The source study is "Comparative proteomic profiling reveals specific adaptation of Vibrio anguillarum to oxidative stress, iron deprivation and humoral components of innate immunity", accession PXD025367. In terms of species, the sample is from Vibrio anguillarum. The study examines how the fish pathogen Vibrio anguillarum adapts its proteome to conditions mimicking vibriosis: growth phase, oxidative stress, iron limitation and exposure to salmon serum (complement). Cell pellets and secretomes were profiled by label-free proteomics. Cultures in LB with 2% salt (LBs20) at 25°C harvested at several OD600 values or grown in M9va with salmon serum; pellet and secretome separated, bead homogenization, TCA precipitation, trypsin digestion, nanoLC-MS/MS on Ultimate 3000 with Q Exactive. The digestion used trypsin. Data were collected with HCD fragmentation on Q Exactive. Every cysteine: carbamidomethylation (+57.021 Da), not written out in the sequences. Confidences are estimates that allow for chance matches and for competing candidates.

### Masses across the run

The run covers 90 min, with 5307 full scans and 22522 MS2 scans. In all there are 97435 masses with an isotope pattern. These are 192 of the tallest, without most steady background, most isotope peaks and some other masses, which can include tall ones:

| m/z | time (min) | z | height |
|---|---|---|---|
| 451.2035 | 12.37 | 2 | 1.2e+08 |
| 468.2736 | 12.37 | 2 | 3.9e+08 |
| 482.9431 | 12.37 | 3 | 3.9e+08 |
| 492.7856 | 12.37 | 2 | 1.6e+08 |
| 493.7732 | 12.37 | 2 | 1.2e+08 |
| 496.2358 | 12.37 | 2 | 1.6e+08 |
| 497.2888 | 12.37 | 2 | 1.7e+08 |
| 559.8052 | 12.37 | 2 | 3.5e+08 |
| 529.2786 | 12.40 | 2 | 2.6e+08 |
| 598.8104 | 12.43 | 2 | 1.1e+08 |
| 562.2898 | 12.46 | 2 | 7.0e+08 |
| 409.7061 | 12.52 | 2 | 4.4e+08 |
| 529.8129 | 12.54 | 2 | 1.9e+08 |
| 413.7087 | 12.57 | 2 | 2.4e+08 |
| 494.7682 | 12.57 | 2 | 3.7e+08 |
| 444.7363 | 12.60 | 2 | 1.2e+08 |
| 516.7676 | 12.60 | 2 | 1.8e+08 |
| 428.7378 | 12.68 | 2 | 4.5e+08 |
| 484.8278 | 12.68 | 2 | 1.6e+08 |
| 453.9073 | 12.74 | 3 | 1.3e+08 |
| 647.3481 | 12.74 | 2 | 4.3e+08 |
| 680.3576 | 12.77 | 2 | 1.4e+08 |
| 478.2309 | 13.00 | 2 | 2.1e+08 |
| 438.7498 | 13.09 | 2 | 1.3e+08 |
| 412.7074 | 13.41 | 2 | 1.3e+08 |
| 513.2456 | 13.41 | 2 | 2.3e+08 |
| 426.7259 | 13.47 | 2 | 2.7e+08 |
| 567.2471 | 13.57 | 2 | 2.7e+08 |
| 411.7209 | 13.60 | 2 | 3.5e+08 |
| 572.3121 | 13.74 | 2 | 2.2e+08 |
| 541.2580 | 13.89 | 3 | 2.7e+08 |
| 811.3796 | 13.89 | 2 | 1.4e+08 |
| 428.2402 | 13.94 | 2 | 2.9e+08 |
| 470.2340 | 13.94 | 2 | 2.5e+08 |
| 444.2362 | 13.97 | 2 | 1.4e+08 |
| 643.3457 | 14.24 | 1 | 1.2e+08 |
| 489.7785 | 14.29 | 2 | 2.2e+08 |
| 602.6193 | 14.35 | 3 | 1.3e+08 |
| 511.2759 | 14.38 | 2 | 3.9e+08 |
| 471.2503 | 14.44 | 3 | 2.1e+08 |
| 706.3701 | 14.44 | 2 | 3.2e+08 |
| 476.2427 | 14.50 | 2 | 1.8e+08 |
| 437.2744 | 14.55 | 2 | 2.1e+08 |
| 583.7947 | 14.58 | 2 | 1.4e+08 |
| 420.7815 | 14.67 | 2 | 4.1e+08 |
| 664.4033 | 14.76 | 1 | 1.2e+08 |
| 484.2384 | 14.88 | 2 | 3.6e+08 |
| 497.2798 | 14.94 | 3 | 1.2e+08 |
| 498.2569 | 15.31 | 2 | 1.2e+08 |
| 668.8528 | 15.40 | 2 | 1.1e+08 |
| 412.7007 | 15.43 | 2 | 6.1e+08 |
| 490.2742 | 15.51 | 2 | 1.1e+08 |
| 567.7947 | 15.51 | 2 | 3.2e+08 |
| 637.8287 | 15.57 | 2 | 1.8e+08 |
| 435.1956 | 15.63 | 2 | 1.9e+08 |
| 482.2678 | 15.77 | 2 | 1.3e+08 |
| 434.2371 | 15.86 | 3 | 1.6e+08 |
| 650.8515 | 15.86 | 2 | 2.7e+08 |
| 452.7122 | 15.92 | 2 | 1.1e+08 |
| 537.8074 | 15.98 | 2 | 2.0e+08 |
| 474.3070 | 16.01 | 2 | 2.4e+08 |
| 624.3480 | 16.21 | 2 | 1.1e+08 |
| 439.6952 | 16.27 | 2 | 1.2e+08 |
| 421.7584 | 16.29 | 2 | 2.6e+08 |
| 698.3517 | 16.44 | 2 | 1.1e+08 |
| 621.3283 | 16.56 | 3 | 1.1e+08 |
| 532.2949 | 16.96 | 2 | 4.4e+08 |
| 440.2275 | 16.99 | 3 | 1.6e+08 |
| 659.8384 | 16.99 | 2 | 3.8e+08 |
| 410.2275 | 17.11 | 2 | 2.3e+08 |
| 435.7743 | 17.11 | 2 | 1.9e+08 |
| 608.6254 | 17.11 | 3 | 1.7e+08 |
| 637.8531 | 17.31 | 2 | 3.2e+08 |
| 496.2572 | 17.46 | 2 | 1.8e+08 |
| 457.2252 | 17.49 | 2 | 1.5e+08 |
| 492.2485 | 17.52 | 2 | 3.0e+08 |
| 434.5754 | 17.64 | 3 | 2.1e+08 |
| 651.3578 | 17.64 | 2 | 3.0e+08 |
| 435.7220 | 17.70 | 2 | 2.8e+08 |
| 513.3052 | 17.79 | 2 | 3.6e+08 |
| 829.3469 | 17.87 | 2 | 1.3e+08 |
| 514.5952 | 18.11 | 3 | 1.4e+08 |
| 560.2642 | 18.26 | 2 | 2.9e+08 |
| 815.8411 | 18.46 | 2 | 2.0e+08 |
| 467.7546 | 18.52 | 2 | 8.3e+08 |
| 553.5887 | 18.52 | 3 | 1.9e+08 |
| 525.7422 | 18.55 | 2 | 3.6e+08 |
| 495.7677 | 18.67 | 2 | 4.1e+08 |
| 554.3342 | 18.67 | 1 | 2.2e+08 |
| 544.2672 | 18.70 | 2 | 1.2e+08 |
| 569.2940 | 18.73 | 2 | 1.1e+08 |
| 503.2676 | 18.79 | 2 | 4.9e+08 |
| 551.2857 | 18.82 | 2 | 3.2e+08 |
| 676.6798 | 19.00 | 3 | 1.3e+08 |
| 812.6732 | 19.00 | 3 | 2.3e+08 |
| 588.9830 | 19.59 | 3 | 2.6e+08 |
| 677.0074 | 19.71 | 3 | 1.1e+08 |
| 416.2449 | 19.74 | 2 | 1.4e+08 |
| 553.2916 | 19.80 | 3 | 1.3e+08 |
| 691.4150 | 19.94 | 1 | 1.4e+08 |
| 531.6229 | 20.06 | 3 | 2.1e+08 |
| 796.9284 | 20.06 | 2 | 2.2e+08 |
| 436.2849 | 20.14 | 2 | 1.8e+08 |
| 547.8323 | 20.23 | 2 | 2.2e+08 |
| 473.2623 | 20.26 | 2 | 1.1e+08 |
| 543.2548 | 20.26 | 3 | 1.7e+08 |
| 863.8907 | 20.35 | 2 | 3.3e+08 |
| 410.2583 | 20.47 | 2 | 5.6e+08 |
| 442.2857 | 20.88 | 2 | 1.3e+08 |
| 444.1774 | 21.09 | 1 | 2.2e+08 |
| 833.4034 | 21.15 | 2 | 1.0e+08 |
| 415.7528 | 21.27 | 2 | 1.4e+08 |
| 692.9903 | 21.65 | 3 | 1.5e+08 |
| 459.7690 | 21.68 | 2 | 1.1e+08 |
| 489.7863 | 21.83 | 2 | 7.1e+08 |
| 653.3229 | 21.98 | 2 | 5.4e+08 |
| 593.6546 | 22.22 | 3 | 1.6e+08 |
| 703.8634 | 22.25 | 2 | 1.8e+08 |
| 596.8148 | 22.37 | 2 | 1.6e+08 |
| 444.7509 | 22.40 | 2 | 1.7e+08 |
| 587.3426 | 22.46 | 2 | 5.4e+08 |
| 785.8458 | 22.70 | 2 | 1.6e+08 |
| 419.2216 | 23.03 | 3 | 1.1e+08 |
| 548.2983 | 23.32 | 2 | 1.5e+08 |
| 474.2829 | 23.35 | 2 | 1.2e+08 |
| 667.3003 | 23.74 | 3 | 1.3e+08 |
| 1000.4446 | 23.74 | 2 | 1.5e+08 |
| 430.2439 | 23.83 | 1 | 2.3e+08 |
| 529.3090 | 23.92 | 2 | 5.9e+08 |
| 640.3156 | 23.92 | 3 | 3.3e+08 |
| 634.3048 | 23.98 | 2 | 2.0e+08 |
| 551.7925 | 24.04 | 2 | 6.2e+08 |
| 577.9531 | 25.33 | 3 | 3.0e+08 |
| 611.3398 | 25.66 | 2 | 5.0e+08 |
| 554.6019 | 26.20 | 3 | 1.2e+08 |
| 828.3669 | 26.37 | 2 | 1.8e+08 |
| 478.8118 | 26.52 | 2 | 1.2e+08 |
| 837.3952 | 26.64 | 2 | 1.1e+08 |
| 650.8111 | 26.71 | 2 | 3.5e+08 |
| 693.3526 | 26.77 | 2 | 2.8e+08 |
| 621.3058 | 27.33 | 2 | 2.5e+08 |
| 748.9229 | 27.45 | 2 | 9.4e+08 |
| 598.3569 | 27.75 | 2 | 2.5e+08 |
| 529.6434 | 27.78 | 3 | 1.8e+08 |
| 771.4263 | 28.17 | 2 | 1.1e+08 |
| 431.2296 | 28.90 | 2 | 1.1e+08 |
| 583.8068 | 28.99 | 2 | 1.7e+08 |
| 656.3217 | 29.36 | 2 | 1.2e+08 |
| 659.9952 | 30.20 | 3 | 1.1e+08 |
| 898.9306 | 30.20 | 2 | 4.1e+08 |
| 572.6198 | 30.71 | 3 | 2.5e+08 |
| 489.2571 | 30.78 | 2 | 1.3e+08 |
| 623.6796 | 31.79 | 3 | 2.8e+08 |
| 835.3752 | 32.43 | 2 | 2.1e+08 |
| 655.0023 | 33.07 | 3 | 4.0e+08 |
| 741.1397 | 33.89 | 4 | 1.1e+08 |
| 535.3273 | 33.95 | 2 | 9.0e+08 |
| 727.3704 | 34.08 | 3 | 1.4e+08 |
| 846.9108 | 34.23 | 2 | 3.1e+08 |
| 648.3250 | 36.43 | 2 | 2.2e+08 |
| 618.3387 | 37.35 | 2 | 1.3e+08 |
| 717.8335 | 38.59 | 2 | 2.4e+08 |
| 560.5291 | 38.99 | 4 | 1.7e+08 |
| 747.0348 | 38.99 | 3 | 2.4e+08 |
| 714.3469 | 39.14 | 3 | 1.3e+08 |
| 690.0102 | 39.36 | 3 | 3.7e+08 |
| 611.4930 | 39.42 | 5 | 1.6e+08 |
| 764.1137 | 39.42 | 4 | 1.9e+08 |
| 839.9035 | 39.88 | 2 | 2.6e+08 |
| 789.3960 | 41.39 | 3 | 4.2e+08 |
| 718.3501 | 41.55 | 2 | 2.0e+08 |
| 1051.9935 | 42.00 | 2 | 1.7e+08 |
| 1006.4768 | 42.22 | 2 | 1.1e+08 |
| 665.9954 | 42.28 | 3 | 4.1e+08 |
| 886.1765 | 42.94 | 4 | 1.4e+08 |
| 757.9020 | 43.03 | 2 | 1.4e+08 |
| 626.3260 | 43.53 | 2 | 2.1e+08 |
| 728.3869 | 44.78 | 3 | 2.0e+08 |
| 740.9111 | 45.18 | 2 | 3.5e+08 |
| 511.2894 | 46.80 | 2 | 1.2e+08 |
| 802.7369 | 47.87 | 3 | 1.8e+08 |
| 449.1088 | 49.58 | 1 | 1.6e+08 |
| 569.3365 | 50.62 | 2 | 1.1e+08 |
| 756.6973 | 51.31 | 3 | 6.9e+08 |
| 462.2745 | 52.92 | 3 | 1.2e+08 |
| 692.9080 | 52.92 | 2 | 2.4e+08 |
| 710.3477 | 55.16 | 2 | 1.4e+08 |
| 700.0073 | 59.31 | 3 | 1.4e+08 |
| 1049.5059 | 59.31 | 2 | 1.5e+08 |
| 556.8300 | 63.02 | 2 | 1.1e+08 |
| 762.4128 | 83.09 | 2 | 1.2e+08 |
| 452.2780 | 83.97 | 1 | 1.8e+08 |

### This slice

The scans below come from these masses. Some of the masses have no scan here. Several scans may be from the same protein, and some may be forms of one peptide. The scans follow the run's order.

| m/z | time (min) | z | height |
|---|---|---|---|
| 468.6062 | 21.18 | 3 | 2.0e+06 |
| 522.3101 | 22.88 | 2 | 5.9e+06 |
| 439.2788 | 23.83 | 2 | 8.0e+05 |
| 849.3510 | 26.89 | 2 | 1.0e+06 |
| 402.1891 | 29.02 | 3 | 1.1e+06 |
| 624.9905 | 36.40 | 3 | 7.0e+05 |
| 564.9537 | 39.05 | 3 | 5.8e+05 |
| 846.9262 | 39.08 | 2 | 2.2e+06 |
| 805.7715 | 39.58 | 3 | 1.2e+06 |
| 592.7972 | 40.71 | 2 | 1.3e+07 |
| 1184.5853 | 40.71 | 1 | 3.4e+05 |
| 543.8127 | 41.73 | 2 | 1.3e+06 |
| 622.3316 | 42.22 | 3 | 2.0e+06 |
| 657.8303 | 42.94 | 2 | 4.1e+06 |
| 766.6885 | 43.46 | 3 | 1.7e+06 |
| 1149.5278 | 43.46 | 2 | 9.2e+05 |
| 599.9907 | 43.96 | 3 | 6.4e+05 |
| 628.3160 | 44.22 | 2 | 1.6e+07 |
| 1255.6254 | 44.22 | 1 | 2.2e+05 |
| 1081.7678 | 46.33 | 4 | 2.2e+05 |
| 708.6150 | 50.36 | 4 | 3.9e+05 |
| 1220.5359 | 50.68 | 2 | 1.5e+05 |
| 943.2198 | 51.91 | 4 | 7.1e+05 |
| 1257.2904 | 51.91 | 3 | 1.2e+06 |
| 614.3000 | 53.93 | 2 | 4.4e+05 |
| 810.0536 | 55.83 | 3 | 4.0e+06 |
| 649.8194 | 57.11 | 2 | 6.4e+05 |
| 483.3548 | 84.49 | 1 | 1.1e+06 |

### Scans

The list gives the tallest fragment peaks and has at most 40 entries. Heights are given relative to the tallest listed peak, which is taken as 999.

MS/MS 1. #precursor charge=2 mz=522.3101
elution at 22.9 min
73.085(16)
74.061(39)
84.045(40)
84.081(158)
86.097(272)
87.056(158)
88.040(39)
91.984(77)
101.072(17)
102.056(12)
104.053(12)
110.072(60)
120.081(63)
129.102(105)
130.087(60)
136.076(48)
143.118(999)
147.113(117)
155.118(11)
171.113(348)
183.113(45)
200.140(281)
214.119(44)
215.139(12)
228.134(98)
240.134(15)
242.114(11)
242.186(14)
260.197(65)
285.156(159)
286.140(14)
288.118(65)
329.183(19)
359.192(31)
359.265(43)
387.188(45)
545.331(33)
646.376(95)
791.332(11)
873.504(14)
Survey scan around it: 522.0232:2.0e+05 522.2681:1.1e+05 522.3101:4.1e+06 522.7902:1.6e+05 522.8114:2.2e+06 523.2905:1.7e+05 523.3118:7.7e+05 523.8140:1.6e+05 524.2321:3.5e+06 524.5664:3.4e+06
Putative IDs:
- AVNITADVLK, 0.99
From: Uncharacterized protein (EAY07_09575, A0A241NMD3)
Peak assignments: 74.061 T immonium, 84.081 K-NH3 immonium, 86.097 L/I immonium, 87.056 N immonium, 88.040 D immonium, 129.102 y1-H2O, 130.087 y1-NH3, 143.118 a2, 147.113 y1, 171.113 b2, 200.140 internal NI-CO, 214.119 internal VN, 215.139 internal IT, 228.134 internal NI, 242.186 y2-H2O, 260.197 y2, 285.156 b3, 286.140 internal ADV, 288.118 internal TAD, 329.183 internal NIT, 359.265 y3, 387.188 internal TADV, 545.331 y5, 646.376 y6, 873.504 y8

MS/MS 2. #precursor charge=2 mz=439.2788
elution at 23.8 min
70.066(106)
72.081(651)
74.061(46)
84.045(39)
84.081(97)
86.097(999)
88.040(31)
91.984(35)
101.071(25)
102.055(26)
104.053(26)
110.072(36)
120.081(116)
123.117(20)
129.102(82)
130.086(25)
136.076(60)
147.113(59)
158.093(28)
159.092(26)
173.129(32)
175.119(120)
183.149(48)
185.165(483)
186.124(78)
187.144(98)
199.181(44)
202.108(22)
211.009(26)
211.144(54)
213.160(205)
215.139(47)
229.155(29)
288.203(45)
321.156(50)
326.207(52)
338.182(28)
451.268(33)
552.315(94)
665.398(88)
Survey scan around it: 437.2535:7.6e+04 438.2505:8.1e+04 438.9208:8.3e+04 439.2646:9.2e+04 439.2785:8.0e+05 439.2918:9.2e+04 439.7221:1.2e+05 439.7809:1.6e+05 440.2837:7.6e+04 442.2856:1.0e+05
Putative IDs:
- VLLTIYR, 0.85
From: DNA gyrase subunit B (gyrB, A0A289GG59)
Peak assignments: 72.081 V immonium, 74.061 T immonium, 86.097 L/I immonium, 136.076 Y immonium, 158.093 y1-NH3, 175.119 y1, 185.165 a2, 187.144 internal LT-CO, 213.160 b2, 215.139 internal LT, 321.156 y2-NH3, 338.182 y2, 451.268 y3, 552.315 y4, 665.398 y5

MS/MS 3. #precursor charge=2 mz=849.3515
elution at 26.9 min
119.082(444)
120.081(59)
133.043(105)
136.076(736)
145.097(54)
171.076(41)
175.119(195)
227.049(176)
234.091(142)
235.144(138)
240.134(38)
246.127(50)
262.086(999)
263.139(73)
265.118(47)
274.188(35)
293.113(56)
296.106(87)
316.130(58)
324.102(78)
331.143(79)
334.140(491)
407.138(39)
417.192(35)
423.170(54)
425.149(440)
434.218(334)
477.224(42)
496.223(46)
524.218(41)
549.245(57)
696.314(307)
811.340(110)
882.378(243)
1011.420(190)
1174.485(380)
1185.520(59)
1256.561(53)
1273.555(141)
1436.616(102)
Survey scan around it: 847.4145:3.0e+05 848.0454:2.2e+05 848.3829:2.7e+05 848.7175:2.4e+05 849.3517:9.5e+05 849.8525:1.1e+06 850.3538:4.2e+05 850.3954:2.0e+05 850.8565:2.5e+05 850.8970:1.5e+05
Putative IDs:
- TCYVYEADFDCVR, 0.99
From: Uncharacterized protein (EAY07_12930, A0AAW4AUT9)
Peak assignments: 120.081 F immonium, 133.043 C(cam) immonium, 136.076 Y immonium, 175.119 y1, 234.091 a2, 235.144 internal YV-CO, 262.086 b2, 263.139 internal YV, 265.118 internal YE-CO, 274.188 y2, 293.113 internal YE, 296.106 internal CY-CO, 324.102 internal CY, 334.140 internal ADF, 407.138 b3-H2O, 417.192 y3-NH3, 423.170 internal CYV, 425.149 b3, 434.218 y3, 496.223 a4, 524.218 b4, 549.245 y4, 696.314 y5, 811.340 y6, 882.378 y7, 1011.420 y8, 1174.485 y9, 1273.555 y10, 1436.616 y11

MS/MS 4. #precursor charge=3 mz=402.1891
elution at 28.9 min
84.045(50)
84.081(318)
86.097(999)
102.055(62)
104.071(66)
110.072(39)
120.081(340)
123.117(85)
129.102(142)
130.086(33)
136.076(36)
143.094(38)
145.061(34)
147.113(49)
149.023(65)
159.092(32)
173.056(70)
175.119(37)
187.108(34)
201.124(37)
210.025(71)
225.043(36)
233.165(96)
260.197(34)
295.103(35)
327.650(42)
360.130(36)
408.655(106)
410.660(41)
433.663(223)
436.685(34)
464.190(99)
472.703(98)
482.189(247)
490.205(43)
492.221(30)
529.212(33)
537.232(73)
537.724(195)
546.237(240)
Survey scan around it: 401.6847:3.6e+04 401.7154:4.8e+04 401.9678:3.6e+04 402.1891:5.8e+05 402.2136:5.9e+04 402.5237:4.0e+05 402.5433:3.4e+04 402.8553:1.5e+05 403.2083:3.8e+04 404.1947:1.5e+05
Putative IDs: no peptide assigned

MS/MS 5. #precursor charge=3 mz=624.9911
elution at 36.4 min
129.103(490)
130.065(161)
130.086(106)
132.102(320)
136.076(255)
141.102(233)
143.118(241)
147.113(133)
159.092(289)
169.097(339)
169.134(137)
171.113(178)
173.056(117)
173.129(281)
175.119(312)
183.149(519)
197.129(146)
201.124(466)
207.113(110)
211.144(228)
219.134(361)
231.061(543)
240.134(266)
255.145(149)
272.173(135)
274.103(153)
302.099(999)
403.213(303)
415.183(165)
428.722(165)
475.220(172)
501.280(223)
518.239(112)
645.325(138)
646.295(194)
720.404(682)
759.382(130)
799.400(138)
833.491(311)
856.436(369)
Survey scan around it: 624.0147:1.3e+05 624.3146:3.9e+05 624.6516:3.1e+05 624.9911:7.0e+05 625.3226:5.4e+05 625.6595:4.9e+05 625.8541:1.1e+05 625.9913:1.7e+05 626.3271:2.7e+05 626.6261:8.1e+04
Putative IDs:
- APVYDVATVTPLQDMPR, 0.99
From: L-threonine dehydratase (ilvA, A0AAW4AZ79)
Peak assignments: 136.076 Y immonium, 141.102 a2, 169.097 b2, 175.119 y1, 255.145 y2-NH3, 272.173 y2, 403.213 y3, 428.722 y7^2, 475.220 internal PVYD, 518.239 y4, 645.325 b6, 646.295 y5, 759.382 y6, 799.400 b8-H2O, 856.436 y7
Further peaks fit a co-eluting peptide: DDAILPLATYR, 2+, precursor 624.34. Ions: 231.061 b2, 302.099 b3, 415.183 b4, 720.404 y6, 833.491 y7

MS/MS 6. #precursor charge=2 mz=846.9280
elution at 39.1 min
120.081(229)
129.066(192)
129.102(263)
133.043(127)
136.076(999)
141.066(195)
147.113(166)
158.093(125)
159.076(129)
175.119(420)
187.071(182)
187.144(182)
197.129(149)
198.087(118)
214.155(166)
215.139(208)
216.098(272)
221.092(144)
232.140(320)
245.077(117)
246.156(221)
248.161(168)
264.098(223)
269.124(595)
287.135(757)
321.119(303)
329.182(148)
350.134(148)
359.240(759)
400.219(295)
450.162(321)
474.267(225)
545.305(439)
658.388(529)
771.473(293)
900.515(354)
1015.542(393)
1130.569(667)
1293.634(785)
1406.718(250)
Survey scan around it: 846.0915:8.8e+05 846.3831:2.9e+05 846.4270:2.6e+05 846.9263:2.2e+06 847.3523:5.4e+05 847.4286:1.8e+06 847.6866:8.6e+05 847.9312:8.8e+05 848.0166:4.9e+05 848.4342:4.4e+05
Putative IDs:
- ASQLYDDEIIADIAR, 0.99
From: Uncharacterized protein (EAY07_12930, A0AAW4AUT9)
Peak assignments: 136.076 Y immonium, 141.066 b2-H2O, 158.093 y1-NH3, 159.076 b2, 175.119 y1, 187.071 internal AD, 198.087 internal SQ-H2O, 216.098 internal SQ, 245.077 internal DE, 246.156 y2, 269.124 b3-H2O, 287.135 b3, 329.182 internal SQL, 359.240 y3, 400.219 b4, 474.267 y4, 545.305 y5, 658.388 y6, 771.473 y7, 900.515 y8, 1015.542 y9, 1130.569 y10, 1293.634 y11, 1406.718 y12

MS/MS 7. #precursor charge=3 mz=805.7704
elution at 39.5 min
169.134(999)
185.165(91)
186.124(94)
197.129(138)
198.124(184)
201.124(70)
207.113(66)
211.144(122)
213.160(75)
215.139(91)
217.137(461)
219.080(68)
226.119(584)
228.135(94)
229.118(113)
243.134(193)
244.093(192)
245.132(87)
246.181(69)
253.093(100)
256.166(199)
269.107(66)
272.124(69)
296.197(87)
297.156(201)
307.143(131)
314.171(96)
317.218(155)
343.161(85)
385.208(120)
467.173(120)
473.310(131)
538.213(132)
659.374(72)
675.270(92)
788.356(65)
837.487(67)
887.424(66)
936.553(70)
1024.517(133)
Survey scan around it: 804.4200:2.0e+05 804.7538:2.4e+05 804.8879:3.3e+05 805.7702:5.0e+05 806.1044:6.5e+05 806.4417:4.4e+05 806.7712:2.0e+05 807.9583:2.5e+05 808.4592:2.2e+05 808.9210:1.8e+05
Putative IDs:
- AALEAGKPVVLDQVSMFADGVAVK, 0.90
From: L-threonine dehydratase (ilvA, A0AAW4AZ79)
Peak assignments: 246.181 y2, 256.166 b3, 317.218 y3, 385.208 b4, 473.310 y5, 659.374 y7, 837.487 b9, 936.553 b10, 1024.517 y10

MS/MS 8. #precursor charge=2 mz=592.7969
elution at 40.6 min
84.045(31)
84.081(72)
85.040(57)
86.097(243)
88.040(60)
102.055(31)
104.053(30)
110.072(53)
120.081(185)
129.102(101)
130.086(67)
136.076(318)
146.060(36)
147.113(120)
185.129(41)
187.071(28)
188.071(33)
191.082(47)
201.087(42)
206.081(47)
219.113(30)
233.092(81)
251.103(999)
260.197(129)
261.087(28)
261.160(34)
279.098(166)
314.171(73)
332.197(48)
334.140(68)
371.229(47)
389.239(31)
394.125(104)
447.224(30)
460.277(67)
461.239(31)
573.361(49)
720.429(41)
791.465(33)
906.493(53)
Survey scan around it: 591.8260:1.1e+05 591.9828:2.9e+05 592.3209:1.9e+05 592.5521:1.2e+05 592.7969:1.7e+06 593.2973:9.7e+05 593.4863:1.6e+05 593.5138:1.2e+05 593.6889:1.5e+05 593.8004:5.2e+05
Putative IDs:
- DYDAFLAEIK, 0.99
From: FdtA/QdtA family cupin domain-containing protein (orf15x4, O31013)
Peak assignments: 84.045 E-H2O immonium, 84.081 K-NH3 immonium, 86.097 L/I immonium, 88.040 a1, 102.055 E immonium, 120.081 F immonium, 129.102 y1-H2O, 130.086 y1-NH3, 136.076 Y immonium, 147.113 y1, 185.129 internal LA, 187.071 internal DA, 201.087 internal AE, 219.113 internal AF, 251.103 a2, 260.197 y2, 261.087 b2-H2O, 261.160 internal FL, 279.098 b2, 314.171 internal LAE, 332.197 internal AFL, 334.140 internal DAF, 371.229 y3-H2O, 389.239 y3, 394.125 b3, 447.224 internal DAFL, 460.277 y4, 461.239 internal FLAE, 573.361 y5, 720.429 y6, 791.465 y7, 906.493 y8

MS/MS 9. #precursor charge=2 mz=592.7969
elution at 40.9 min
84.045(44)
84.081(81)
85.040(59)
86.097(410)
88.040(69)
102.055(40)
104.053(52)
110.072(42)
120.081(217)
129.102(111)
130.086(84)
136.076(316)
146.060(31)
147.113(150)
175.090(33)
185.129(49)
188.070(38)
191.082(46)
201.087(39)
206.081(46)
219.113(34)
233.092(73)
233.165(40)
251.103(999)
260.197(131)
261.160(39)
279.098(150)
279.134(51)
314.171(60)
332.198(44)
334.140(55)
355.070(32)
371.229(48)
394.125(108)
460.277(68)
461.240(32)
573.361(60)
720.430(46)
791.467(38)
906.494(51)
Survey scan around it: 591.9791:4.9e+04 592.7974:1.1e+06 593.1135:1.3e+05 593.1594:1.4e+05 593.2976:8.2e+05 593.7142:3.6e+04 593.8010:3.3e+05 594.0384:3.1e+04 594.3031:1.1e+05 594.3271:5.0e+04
Same precursor as scan 8 and at about the same time. Shared peaks include that scan's b3, y1, y2, y4, y5, y6, y7 and y8.
Putative IDs:
- DYDAFLAEIK, 0.99
From: FdtA/QdtA family cupin domain-containing protein (orf15x4, O31013)
Peak assignments: 84.045 E-H2O immonium, 84.081 K-NH3 immonium, 86.097 L/I immonium, 88.040 a1, 102.055 E immonium, 120.081 F immonium, 129.102 y1-H2O, 130.086 y1-NH3, 136.076 Y immonium, 147.113 y1, 185.129 internal LA, 201.087 internal AE, 219.113 internal AF, 233.165 internal FL-CO, 251.103 a2, 260.197 y2, 261.160 internal FL, 279.098 b2, 314.171 internal LAE, 332.198 internal AFL, 334.140 internal DAF, 371.229 y3-H2O, 394.125 b3, 460.277 y4, 461.240 internal FLAE, 573.361 y5, 720.430 y6, 791.467 y7, 906.494 y8

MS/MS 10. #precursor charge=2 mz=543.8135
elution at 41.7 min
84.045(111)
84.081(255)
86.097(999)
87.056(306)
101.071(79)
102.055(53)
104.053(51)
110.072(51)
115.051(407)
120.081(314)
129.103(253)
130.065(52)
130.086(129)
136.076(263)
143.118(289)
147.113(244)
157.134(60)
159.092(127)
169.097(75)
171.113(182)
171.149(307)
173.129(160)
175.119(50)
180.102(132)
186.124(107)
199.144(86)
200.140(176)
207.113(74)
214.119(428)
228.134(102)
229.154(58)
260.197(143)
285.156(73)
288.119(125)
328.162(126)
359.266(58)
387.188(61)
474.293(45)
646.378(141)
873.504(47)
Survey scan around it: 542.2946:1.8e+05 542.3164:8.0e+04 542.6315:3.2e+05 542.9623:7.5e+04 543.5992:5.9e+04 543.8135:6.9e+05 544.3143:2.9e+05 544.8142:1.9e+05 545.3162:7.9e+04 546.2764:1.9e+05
Against scan 1, the neutral mass is about 43.01 Da heavier. The peaks in common include that scan's y1, y2, y3, y6 and y8. Moved by the same mass: scan 1's b2 to 214.119, b3 to 328.162.
Putative IDs:
- [+43.0058]-AVNITADVLK, 0.85
From: Uncharacterized protein (EAY07_09575, A0A241NMD3)
Peak assignments: 84.081 K-NH3 immonium, 86.097 L/I immonium, 87.056 a1, 115.051 b1, 129.103 y1-H2O, 130.086 y1-NH3, 147.113 y1, 186.124 a2, 200.140 internal NI-CO, 214.119 b2, 228.134 internal NI, 260.197 y2, 288.119 internal TAD, 328.162 b3, 359.266 y3, 387.188 internal TADV, 474.293 y4, 646.378 y6, 873.504 y8

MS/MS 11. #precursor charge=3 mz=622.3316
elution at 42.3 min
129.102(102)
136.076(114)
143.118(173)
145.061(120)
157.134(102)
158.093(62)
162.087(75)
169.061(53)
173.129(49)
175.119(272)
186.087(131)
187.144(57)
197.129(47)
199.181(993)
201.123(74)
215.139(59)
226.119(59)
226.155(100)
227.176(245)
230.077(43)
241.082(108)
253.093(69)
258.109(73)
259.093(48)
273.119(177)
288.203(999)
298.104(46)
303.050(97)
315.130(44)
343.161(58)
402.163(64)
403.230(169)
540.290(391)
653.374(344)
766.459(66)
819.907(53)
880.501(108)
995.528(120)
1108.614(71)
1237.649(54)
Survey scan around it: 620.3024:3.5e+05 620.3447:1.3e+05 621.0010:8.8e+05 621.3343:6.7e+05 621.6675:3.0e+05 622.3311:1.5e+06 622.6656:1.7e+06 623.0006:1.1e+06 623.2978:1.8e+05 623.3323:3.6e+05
Putative IDs:
- LLSGQEELDNIIHDLR, 0.99
From: L-threonine dehydratase (ilvA, A0AAW4AZ79)
Peak assignments: 145.061 internal SG, 158.093 y1-NH3, 173.129 internal LS-CO, 175.119 y1, 186.087 internal GQ, 199.181 a2, 201.123 internal LS, 227.176 b2, 230.077 internal DN, 241.082 internal EE-H2O, 253.093 internal HD, 258.109 internal QE, 259.093 internal EE, 273.119 internal SGQ, 288.203 y2, 315.130 internal GQE, 343.161 internal LDN, 402.163 internal SGQE, 403.230 y3, 540.290 y4, 653.374 y5, 766.459 y6, 819.907 y14^2, 880.501 y7, 995.528 y8, 1108.614 y9, 1237.649 y10

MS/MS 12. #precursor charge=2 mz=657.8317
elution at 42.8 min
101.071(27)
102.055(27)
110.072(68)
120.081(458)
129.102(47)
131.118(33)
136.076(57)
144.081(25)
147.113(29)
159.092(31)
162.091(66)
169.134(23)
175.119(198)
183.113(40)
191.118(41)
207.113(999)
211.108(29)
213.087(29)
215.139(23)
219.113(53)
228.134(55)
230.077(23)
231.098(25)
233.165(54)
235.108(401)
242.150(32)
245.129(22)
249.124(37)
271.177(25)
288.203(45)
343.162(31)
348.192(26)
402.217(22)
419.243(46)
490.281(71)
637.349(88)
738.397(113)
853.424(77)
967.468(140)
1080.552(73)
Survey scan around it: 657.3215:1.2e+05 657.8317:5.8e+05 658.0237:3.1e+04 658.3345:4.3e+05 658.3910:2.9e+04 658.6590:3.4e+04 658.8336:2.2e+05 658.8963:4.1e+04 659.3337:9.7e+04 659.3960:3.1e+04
Putative IDs:
- SFLNDTFAMIR, 0.99
From: Uncharacterized protein (EAY07_09575, A0A241NMD3)
Peak assignments: 120.081 F immonium, 175.119 y1, 191.118 internal FA-CO, 207.113 a2, 219.113 internal FA, 228.134 internal LN, 230.077 internal ND, 235.108 b2, 249.124 internal TF, 271.177 y2-NH3, 288.203 y2, 343.162 internal LND, 348.192 b3, 402.217 y3-NH3, 419.243 y3, 490.281 y4, 637.349 y5, 738.397 y6, 853.424 y7, 967.468 y8, 1080.552 y9

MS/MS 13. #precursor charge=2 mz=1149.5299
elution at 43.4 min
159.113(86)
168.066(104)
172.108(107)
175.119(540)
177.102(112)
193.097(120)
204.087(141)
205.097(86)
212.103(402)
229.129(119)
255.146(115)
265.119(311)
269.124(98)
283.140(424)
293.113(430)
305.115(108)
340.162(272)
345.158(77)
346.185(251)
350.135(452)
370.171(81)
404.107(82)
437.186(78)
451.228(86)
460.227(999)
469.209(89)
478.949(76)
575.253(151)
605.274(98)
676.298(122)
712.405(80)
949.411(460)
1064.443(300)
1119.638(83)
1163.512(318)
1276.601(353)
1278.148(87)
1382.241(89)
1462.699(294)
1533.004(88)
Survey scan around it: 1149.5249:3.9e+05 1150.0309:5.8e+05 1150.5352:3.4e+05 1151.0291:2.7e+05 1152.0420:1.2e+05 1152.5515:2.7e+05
Putative IDs:
- YEGFGPGGASVIVDCLTDNGNR, 0.99
From: Probable transcriptional regulatory protein EAY07_18780 (EAY07_18780, A0AAW4ALK5)
Peak assignments: 175.119 y1, 177.102 internal GF-CO, 205.097 internal GF, 212.103 internal GPG, 265.119 a2, 269.124 internal GPGG, 283.140 internal PGGA, 293.113 b2, 346.185 y3, 350.135 b3, 370.171 internal PGGAS, 460.227 y4, 575.253 y5, 676.298 y6, 949.411 y8, 1064.443 y9, 1163.512 y10, 1276.601 y11, 1462.699 y13

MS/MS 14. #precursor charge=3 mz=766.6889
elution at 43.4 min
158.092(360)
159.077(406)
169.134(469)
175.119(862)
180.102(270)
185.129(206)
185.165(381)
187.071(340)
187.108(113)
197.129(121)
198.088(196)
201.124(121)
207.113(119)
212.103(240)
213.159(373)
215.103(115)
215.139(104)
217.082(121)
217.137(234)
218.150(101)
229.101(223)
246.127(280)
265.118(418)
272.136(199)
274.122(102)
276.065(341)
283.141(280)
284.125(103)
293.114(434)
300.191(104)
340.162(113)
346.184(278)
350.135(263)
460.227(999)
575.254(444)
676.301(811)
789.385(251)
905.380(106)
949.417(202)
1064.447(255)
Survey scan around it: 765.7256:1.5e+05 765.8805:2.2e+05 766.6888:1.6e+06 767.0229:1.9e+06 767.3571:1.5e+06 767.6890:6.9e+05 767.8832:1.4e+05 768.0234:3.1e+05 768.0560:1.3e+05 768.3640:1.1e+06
The same neutral mass as scan 13, at another charge and at about the same time. Shared peaks include scan 13's b3, y1, y3, y4, y5, y6, y8 and y9.
Putative IDs:
- YEGFGPGGASVIVDCLTDNGNR, 0.90
From: Probable transcriptional regulatory protein EAY07_18780 (EAY07_18780, A0AAW4ALK5)
Peak assignments: 158.092 y1-NH3, 159.077 internal AS, 175.119 y1, 185.165 internal VI-CO, 187.071 internal EG, 187.108 internal SV, 197.129 internal LT-H2O, 212.103 internal GPG, 213.159 internal VI, 215.103 internal VD, 215.139 internal LT, 217.082 internal TD, 246.127 internal CL-CO, 265.118 a2, 272.136 y2-NH3, 274.122 internal CL, 276.065 internal DC, 283.141 internal PGGA, 293.114 b2, 300.191 internal SVI, 346.184 y3, 350.135 b3, 460.227 y4, 575.254 y5, 676.301 y6, 789.385 y7, 905.380 b10-H2O, 949.417 y8, 1064.447 y9

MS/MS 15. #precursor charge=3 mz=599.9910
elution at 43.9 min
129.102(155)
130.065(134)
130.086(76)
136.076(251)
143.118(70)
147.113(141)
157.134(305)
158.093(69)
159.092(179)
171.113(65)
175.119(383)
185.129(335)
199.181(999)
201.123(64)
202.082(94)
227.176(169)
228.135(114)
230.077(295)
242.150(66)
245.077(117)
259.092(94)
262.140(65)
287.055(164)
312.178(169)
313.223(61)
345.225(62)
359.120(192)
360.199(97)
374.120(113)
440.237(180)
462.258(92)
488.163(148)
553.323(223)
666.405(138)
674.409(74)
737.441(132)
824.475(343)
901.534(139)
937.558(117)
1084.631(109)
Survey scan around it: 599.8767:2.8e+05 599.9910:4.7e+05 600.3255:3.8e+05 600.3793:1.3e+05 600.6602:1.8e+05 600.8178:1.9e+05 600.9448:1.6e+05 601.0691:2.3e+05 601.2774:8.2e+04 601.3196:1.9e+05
Putative IDs:
- LINDEEFISAILQHR, 0.99
From: 1-acyl-sn-glycerol-3-phosphate acyltransferase (DYL72_20645, A0A241PWI3)
Peak assignments: 157.134 internal AI-CO, 158.093 y1-NH3, 175.119 y1, 185.129 internal AI, 199.181 a2, 201.123 internal IS, 202.082 internal ND-CO, 227.176 b2, 228.135 internal IN, 230.077 internal ND, 242.150 internal LQ, 245.077 internal DE, 259.092 internal EE, 312.178 y2, 313.223 a3, 359.120 internal NDE, 374.120 internal DEE, 440.237 y3, 488.163 internal NDEE, 553.323 y4, 666.405 y5, 737.441 y6, 824.475 y7, 937.558 y8, 1084.631 y9

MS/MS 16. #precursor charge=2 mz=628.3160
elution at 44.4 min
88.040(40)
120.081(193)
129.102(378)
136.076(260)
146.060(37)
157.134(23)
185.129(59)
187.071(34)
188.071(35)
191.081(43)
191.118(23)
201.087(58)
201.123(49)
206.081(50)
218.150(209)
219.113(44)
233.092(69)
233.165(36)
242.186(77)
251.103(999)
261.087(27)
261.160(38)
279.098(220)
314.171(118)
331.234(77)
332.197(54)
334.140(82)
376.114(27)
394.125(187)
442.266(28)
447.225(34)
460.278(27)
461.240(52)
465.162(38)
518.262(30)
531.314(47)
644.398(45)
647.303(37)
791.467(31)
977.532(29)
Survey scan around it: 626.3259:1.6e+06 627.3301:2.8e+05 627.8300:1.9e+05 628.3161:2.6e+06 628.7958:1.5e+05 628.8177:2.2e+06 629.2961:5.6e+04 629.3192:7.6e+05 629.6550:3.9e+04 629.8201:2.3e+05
Relative to scan 8, this peptide measures about 71.04 Da heavier. Shared peaks include scan 8's b2 and b3. Shifted by that mass: scan 8's y1 to 218.150 (y2 here), y2 to 331.234 (y3 here), y3 to 460.278 (y4 here), y4 to 531.314 (y5 here), y5 to 644.398 (y6 here).
Putative IDs:
- DYDAFLAEIKA, 0.99
From: FdtA/QdtA family cupin domain-containing protein (orf15x4, O31013)
Peak assignments: 88.040 a1, 120.081 F immonium, 136.076 Y immonium, 157.134 internal LA-CO, 185.129 internal LA, 187.071 internal DA, 191.118 internal AF-CO, 201.087 internal AE, 201.123 y2-NH3, 218.150 y2, 219.113 internal AF, 233.165 internal FL-CO, 242.186 internal IK, 251.103 a2, 261.087 b2-H2O, 261.160 internal FL, 279.098 b2, 314.171 internal LAE, 331.234 y3, 332.197 internal AFL, 334.140 internal DAF, 376.114 b3-H2O, 394.125 b3, 442.266 y4-H2O, 447.225 internal DAFL, 460.278 y4, 461.240 internal FLAE, 465.162 b4, 531.314 y5, 644.398 y6, 791.467 y7, 977.532 y9

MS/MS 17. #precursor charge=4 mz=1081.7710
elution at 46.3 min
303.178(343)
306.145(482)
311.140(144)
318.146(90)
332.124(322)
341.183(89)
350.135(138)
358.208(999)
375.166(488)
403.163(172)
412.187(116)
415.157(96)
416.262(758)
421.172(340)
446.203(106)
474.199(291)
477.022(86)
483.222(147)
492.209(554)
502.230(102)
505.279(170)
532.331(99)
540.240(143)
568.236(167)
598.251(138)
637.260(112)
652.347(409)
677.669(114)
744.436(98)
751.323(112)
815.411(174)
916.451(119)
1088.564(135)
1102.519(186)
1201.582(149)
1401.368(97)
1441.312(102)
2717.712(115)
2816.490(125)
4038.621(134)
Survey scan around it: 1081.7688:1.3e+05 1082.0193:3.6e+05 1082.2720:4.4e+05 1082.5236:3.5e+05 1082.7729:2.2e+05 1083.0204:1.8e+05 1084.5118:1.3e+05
Putative IDs: no confident match

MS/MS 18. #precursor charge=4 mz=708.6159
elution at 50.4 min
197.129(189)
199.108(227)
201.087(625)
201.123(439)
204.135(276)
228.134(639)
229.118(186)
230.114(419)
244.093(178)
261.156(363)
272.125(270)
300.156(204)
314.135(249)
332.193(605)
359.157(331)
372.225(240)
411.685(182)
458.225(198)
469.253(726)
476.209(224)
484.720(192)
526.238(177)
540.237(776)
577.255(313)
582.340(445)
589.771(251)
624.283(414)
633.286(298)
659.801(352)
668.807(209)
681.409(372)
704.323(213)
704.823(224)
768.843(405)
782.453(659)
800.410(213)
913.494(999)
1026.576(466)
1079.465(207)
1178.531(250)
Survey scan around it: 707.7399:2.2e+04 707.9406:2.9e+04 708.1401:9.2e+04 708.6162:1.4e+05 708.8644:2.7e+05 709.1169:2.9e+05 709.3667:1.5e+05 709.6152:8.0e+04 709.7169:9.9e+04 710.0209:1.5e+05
Putative IDs:
- GIPTDLHEEEQVSAAEVIMTVLHAGGK, 0.90
From: DNA gyrase subunit B (gyrB, A0A289GG59)
Peak assignments: 204.135 y2, 230.114 internal SAA, 261.156 y3, 272.125 internal AAE, 300.156 internal AEV, 314.135 internal PTD, 332.193 y4, 359.157 internal SAAE, 469.253 y5, 582.340 y6, 681.409 y7, 782.453 y8, 913.494 y9, 1026.576 y10

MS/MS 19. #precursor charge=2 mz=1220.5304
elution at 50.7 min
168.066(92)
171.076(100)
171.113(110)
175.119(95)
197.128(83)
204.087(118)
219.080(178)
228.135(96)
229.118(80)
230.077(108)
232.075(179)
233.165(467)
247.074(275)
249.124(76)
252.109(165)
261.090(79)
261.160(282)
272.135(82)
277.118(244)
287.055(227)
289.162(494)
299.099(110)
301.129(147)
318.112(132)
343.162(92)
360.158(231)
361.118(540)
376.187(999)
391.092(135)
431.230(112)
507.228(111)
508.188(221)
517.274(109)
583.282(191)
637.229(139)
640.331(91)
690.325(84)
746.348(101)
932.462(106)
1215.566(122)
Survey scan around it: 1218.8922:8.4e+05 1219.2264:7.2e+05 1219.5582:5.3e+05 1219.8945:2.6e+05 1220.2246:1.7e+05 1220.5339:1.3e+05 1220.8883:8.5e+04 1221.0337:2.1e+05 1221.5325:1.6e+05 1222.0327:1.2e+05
Putative IDs:
- FLDMLDDCDDVQQVYHNAEL, 0.90
From: Probable transcriptional regulatory protein EAY07_18780 (EAY07_18780, A0AAW4ALK5)
Peak assignments: 233.165 a2, 261.160 b2, 343.162 internal DVQ, 360.158 internal LDM, 376.187 b3, 391.092 internal DDC, 507.228 b4, 583.282 y5, 746.348 y6

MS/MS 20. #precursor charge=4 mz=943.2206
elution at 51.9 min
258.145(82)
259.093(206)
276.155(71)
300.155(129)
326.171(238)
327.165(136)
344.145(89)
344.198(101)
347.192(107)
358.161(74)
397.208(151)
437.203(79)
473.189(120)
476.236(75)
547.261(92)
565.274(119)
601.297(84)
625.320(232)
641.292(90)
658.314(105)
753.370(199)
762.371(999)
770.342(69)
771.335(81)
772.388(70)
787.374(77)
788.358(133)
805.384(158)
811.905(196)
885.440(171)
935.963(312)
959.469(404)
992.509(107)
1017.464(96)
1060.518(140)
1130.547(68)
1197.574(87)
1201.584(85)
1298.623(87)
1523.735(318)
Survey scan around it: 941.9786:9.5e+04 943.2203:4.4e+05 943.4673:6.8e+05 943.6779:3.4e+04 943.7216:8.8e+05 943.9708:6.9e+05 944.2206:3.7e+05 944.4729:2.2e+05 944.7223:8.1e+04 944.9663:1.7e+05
Putative IDs:
- TSLNNQFPDLAIDVEEITFVPQTHTPVTGEEAEK, 0.99
From: Probable transcriptional regulatory protein EAY07_18780 (EAY07_18780, A0AAW4ALK5)
Peak assignments: 258.145 y2-H2O, 259.093 internal EE, 276.155 y2, 300.155 internal DLA, 326.171 internal PDL, 327.165 internal PQT, 344.145 internal DVE, 344.198 internal FVP, 347.192 y3, 358.161 internal VEE, 397.208 internal PDLA, 473.189 internal DVEE, 476.236 y4, 565.274 internal PQTHT, 625.320 internal PDLAID, 641.292 b6-NH3, 658.314 b6, 753.370 y14-H2O^2, 762.371 y14^2, 787.374 b7-H2O, 788.358 b7-NH3, 805.384 b7, 811.905 y15^2, 885.440 y16^2, 935.963 y17^2, 959.469 y9, 992.509 y18^2, 1017.464 b9, 1060.518 y10, 1130.547 b10, 1197.574 y11, 1201.584 b11, 1298.623 y12, 1523.735 y14

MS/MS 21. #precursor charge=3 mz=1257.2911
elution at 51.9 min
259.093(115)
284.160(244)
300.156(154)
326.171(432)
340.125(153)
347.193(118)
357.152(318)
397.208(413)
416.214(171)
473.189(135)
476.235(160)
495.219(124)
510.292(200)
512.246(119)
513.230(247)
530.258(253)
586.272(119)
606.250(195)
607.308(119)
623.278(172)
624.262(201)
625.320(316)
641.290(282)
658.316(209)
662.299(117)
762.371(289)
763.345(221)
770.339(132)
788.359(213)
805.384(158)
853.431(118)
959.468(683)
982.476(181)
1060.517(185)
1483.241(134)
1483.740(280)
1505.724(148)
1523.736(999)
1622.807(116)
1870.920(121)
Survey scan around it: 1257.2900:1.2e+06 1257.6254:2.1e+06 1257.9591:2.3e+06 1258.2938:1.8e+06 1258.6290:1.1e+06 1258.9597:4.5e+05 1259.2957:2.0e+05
The same neutral mass as scan 20, in a different charge state and at about the same time. Recurring here: that scan's b6, b7, y3, y4, y9, y10, y14 and y14^2.
Putative IDs:
- TSLNNQFPDLAIDVEEITFVPQTHTPVTGEEAEK, 0.90
From: Probable transcriptional regulatory protein EAY07_18780 (EAY07_18780, A0AAW4ALK5)
Peak assignments: 259.093 internal EE, 284.160 b3-H2O, 300.156 internal DLA, 326.171 internal PDL, 347.193 y3, 357.152 internal NNQ, 397.208 internal PDLA, 416.214 b4, 473.189 internal DVEE, 476.235 y4, 510.292 internal PDLAI, 512.246 b5-H2O, 513.230 b5-NH3, 530.258 b5, 625.320 internal PDLAID, 641.290 b6-NH3, 658.316 b6, 662.299 y6, 762.371 y14^2, 763.345 y7, 788.359 b7-NH3, 805.384 b7, 959.468 y9, 1060.517 y10, 1483.241 y27^2, 1483.740 y27^2 isotope, 1505.724 y14-H2O, 1523.736 y14, 1622.807 y15, 1870.920 y17

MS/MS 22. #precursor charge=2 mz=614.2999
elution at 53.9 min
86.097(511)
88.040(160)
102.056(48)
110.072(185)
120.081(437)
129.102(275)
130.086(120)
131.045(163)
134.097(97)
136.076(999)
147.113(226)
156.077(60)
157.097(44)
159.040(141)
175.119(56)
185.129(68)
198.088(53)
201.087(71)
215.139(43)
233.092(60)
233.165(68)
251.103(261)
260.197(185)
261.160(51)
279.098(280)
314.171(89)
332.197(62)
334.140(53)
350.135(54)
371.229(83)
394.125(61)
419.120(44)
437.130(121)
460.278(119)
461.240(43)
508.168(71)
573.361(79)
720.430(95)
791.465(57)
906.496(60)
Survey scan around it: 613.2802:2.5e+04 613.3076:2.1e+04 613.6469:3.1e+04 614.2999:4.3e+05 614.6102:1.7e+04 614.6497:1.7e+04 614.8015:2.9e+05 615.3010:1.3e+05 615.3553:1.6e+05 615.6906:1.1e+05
Relative to scan 8, the neutral mass is about 43.01 Da heavier. The peaks in common include scan 8's y1, y2, y4, y5, y6, y7 and y8. Moved by the same mass: scan 8's b3 to 437.130.
Putative IDs:
- [+43.0058]-DYDAFLAEIK, 0.85
From: FdtA/QdtA family cupin domain-containing protein (orf15x4, O31013)
Peak assignments: 86.097 L/I immonium, 88.040 D immonium, 102.056 E immonium, 120.081 F immonium, 129.102 y1-H2O, 130.086 y1-NH3, 131.045 a1, 136.076 Y immonium, 147.113 y1, 159.040 b1, 185.129 internal LA, 201.087 internal AE, 233.165 internal FL-CO, 251.103 internal YD-CO, 260.197 y2, 261.160 internal FL, 279.098 internal YD, 314.171 internal LAE, 332.197 internal AFL, 334.140 internal DAF, 350.135 internal YDA, 371.229 y3-H2O, 419.120 b3-H2O, 437.130 b3, 460.278 y4, 461.240 internal FLAE, 508.168 b4, 573.361 y5, 720.430 y6, 791.465 y7, 906.496 y8

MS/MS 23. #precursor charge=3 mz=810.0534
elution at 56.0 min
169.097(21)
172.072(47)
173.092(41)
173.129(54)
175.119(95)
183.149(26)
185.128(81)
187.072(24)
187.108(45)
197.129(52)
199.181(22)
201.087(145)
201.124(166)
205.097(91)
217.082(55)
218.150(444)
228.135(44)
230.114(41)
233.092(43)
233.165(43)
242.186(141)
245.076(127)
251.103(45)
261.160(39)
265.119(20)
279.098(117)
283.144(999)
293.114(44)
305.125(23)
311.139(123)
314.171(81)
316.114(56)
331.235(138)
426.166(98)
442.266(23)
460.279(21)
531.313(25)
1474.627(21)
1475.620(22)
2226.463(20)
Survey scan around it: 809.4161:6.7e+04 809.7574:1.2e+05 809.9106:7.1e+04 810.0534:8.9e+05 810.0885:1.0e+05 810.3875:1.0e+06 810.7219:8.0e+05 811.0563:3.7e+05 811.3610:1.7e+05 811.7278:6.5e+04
Relative to scan 16, the neutral mass is about 1172.52 Da heavier. The peaks in common include scan 16's y2, y3, y4 and y5.
Putative IDs:
- FYDEADYIRDYDAFLAEIKA, 0.90
From: FdtA/QdtA family cupin domain-containing protein (orf15x4, O31013)
Peak assignments: 173.092 internal EA-CO, 185.128 internal LA, 187.072 internal AD, 201.087 internal EA, 201.124 y2-NH3, 217.082 internal DE-CO, 218.150 y2, 233.165 internal FL-CO, 242.186 internal IK, 245.076 internal DE, 251.103 internal YD-CO, 261.160 internal FL, 279.098 internal YD, 283.144 a2, 311.139 b2, 314.171 internal LAE, 316.114 internal DEA, 331.235 y3, 426.166 b3, 442.266 y4-H2O, 460.279 y4, 531.313 y5

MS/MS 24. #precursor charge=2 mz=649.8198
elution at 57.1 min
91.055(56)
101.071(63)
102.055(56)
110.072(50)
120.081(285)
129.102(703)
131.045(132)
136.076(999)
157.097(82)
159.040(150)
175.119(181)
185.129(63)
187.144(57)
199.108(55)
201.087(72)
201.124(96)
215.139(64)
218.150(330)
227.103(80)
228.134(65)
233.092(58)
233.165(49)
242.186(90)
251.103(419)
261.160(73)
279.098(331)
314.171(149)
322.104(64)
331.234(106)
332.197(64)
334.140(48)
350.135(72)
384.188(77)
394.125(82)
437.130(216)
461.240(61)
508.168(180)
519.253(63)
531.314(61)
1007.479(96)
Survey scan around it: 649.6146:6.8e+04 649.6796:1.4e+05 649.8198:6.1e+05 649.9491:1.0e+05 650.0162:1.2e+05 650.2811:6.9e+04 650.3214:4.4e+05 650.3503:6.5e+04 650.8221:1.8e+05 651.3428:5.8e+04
Compared with scan 16, the neutral mass is about 43.01 Da heavier. The peaks in common include scan 16's y2, y3 and y5. Shifted by that mass: that scan's b2 to 322.104, b3 to 437.130, b4 to 508.168.
Putative IDs:
- [+43.0058]-DYDAFLAEIKA, 0.90
From: FdtA/QdtA family cupin domain-containing protein (orf15x4, O31013)
Peak assignments: 102.055 E immonium, 120.081 F immonium, 131.045 a1, 136.076 Y immonium, 159.040 b1, 185.129 internal LA, 201.087 internal AE, 201.124 y2-NH3, 218.150 y2, 233.165 internal FL-CO, 242.186 internal IK, 251.103 internal YD-CO, 261.160 internal FL, 279.098 internal YD, 314.171 internal LAE, 322.104 b2, 331.234 y3, 332.197 internal AFL, 334.140 internal DAF, 350.135 internal YDA, 437.130 b3, 461.240 internal FLAE, 508.168 b4, 531.314 y5

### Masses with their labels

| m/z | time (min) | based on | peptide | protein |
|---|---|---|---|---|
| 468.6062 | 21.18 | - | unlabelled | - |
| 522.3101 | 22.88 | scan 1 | AVNITADVLK | Uncharacterized protein (A0A241NMD3) |
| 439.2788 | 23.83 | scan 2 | VLLTIYR | gyrB |
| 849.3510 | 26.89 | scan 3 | TCYVYEADFDCVR | Uncharacterized protein (A0AAW4AUT9) |
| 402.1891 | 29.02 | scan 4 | unlabelled | - |
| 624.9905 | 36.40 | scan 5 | APVYDVATVTPLQDMPR | ilvA |
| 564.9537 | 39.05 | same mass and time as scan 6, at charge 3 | ASQLYDDEIIADIAR | Uncharacterized protein (A0AAW4AUT9) |
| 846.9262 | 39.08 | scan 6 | ASQLYDDEIIADIAR | Uncharacterized protein (A0AAW4AUT9) |
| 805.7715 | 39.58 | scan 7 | AALEAGKPVVLDQVSMFADGVAVK | ilvA |
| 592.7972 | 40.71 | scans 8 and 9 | DYDAFLAEIK | orf15x4 |
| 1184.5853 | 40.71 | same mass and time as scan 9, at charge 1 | DYDAFLAEIK | orf15x4 |
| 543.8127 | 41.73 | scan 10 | [+43.0058]-AVNITADVLK | Uncharacterized protein (A0A241NMD3) |
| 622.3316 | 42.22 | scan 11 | LLSGQEELDNIIHDLR | ilvA |
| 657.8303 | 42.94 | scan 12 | SFLNDTFAMIR | Uncharacterized protein (A0A241NMD3) |
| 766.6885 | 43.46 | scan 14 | YEGFGPGGASVIVDCLTDNGNR | Probable transcriptional regulatory protein EAY07_18780 (A0AAW4ALK5) |
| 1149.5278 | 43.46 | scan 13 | YEGFGPGGASVIVDCLTDNGNR | Probable transcriptional regulatory protein EAY07_18780 (A0AAW4ALK5) |
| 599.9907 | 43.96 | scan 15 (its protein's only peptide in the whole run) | LINDEEFISAILQHR | 1-acyl-sn-glycerol-3-phosphate acyltransferase (A0A241PWI3) (rests on one peptide) |
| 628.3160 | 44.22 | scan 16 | DYDAFLAEIKA | orf15x4 |
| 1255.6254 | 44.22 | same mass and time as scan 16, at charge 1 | DYDAFLAEIKA | orf15x4 |
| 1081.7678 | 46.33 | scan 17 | unlabelled | - |
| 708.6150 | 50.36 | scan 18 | GIPTDLHEEEQVSAAEVIMTVLHAGGK | gyrB |
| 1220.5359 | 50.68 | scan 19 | FLDMLDDCDDVQQVYHNAEL | Probable transcriptional regulatory protein EAY07_18780 (A0AAW4ALK5) |
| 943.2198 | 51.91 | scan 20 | TSLNNQFPDLAIDVEEITFVPQTHTPVTGEEAEK | Probable transcriptional regulatory protein EAY07_18780 (A0AAW4ALK5) |
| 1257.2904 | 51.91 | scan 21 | TSLNNQFPDLAIDVEEITFVPQTHTPVTGEEAEK | Probable transcriptional regulatory protein EAY07_18780 (A0AAW4ALK5) |
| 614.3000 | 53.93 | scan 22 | [+43.0058]-DYDAFLAEIK | orf15x4 |
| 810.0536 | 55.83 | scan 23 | FYDEADYIRDYDAFLAEIKA | orf15x4 |
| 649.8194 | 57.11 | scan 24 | [+43.0058]-DYDAFLAEIKA | orf15x4 |
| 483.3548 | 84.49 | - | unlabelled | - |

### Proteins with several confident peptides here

- Scans 1, 10 and 12: 2 peptides of Uncharacterized protein (EAY07_09575, A0A241NMD3). These scans cover residues 14-24 and 47-56 of its 65 residues.
- Scans 2 and 18: 2 peptides of DNA gyrase subunit B (gyrB, A0A289GG59). These scans cover residues 77-103 and 130-136 of its 805 residues.
- Scans 3 and 6: 2 peptides of Uncharacterized protein (EAY07_12930, A0AAW4AUT9). These scans cover residues 38-65 of its 143 residues.
- Scans 5, 7 and 11: 3 peptides of L-threonine dehydratase (ilvA, A0AAW4AZ79). These scans cover residues 21-37, 220-243 and 383-398 of its 512 residues.
- Scans 8, 9, 16, 22, 23 and 24: 3 peptides of FdtA/QdtA family cupin domain-containing protein (orf15x4, O31013). These scans cover residues 113-132 of its 132 residues.
- Scans 13, 14, 19, 20 and 21: 3 peptides of Probable transcriptional regulatory protein EAY07_18780 (EAY07_18780, A0AAW4ALK5). These scans cover residues 84-105, 182-215 and 219-238 of its 238 residues.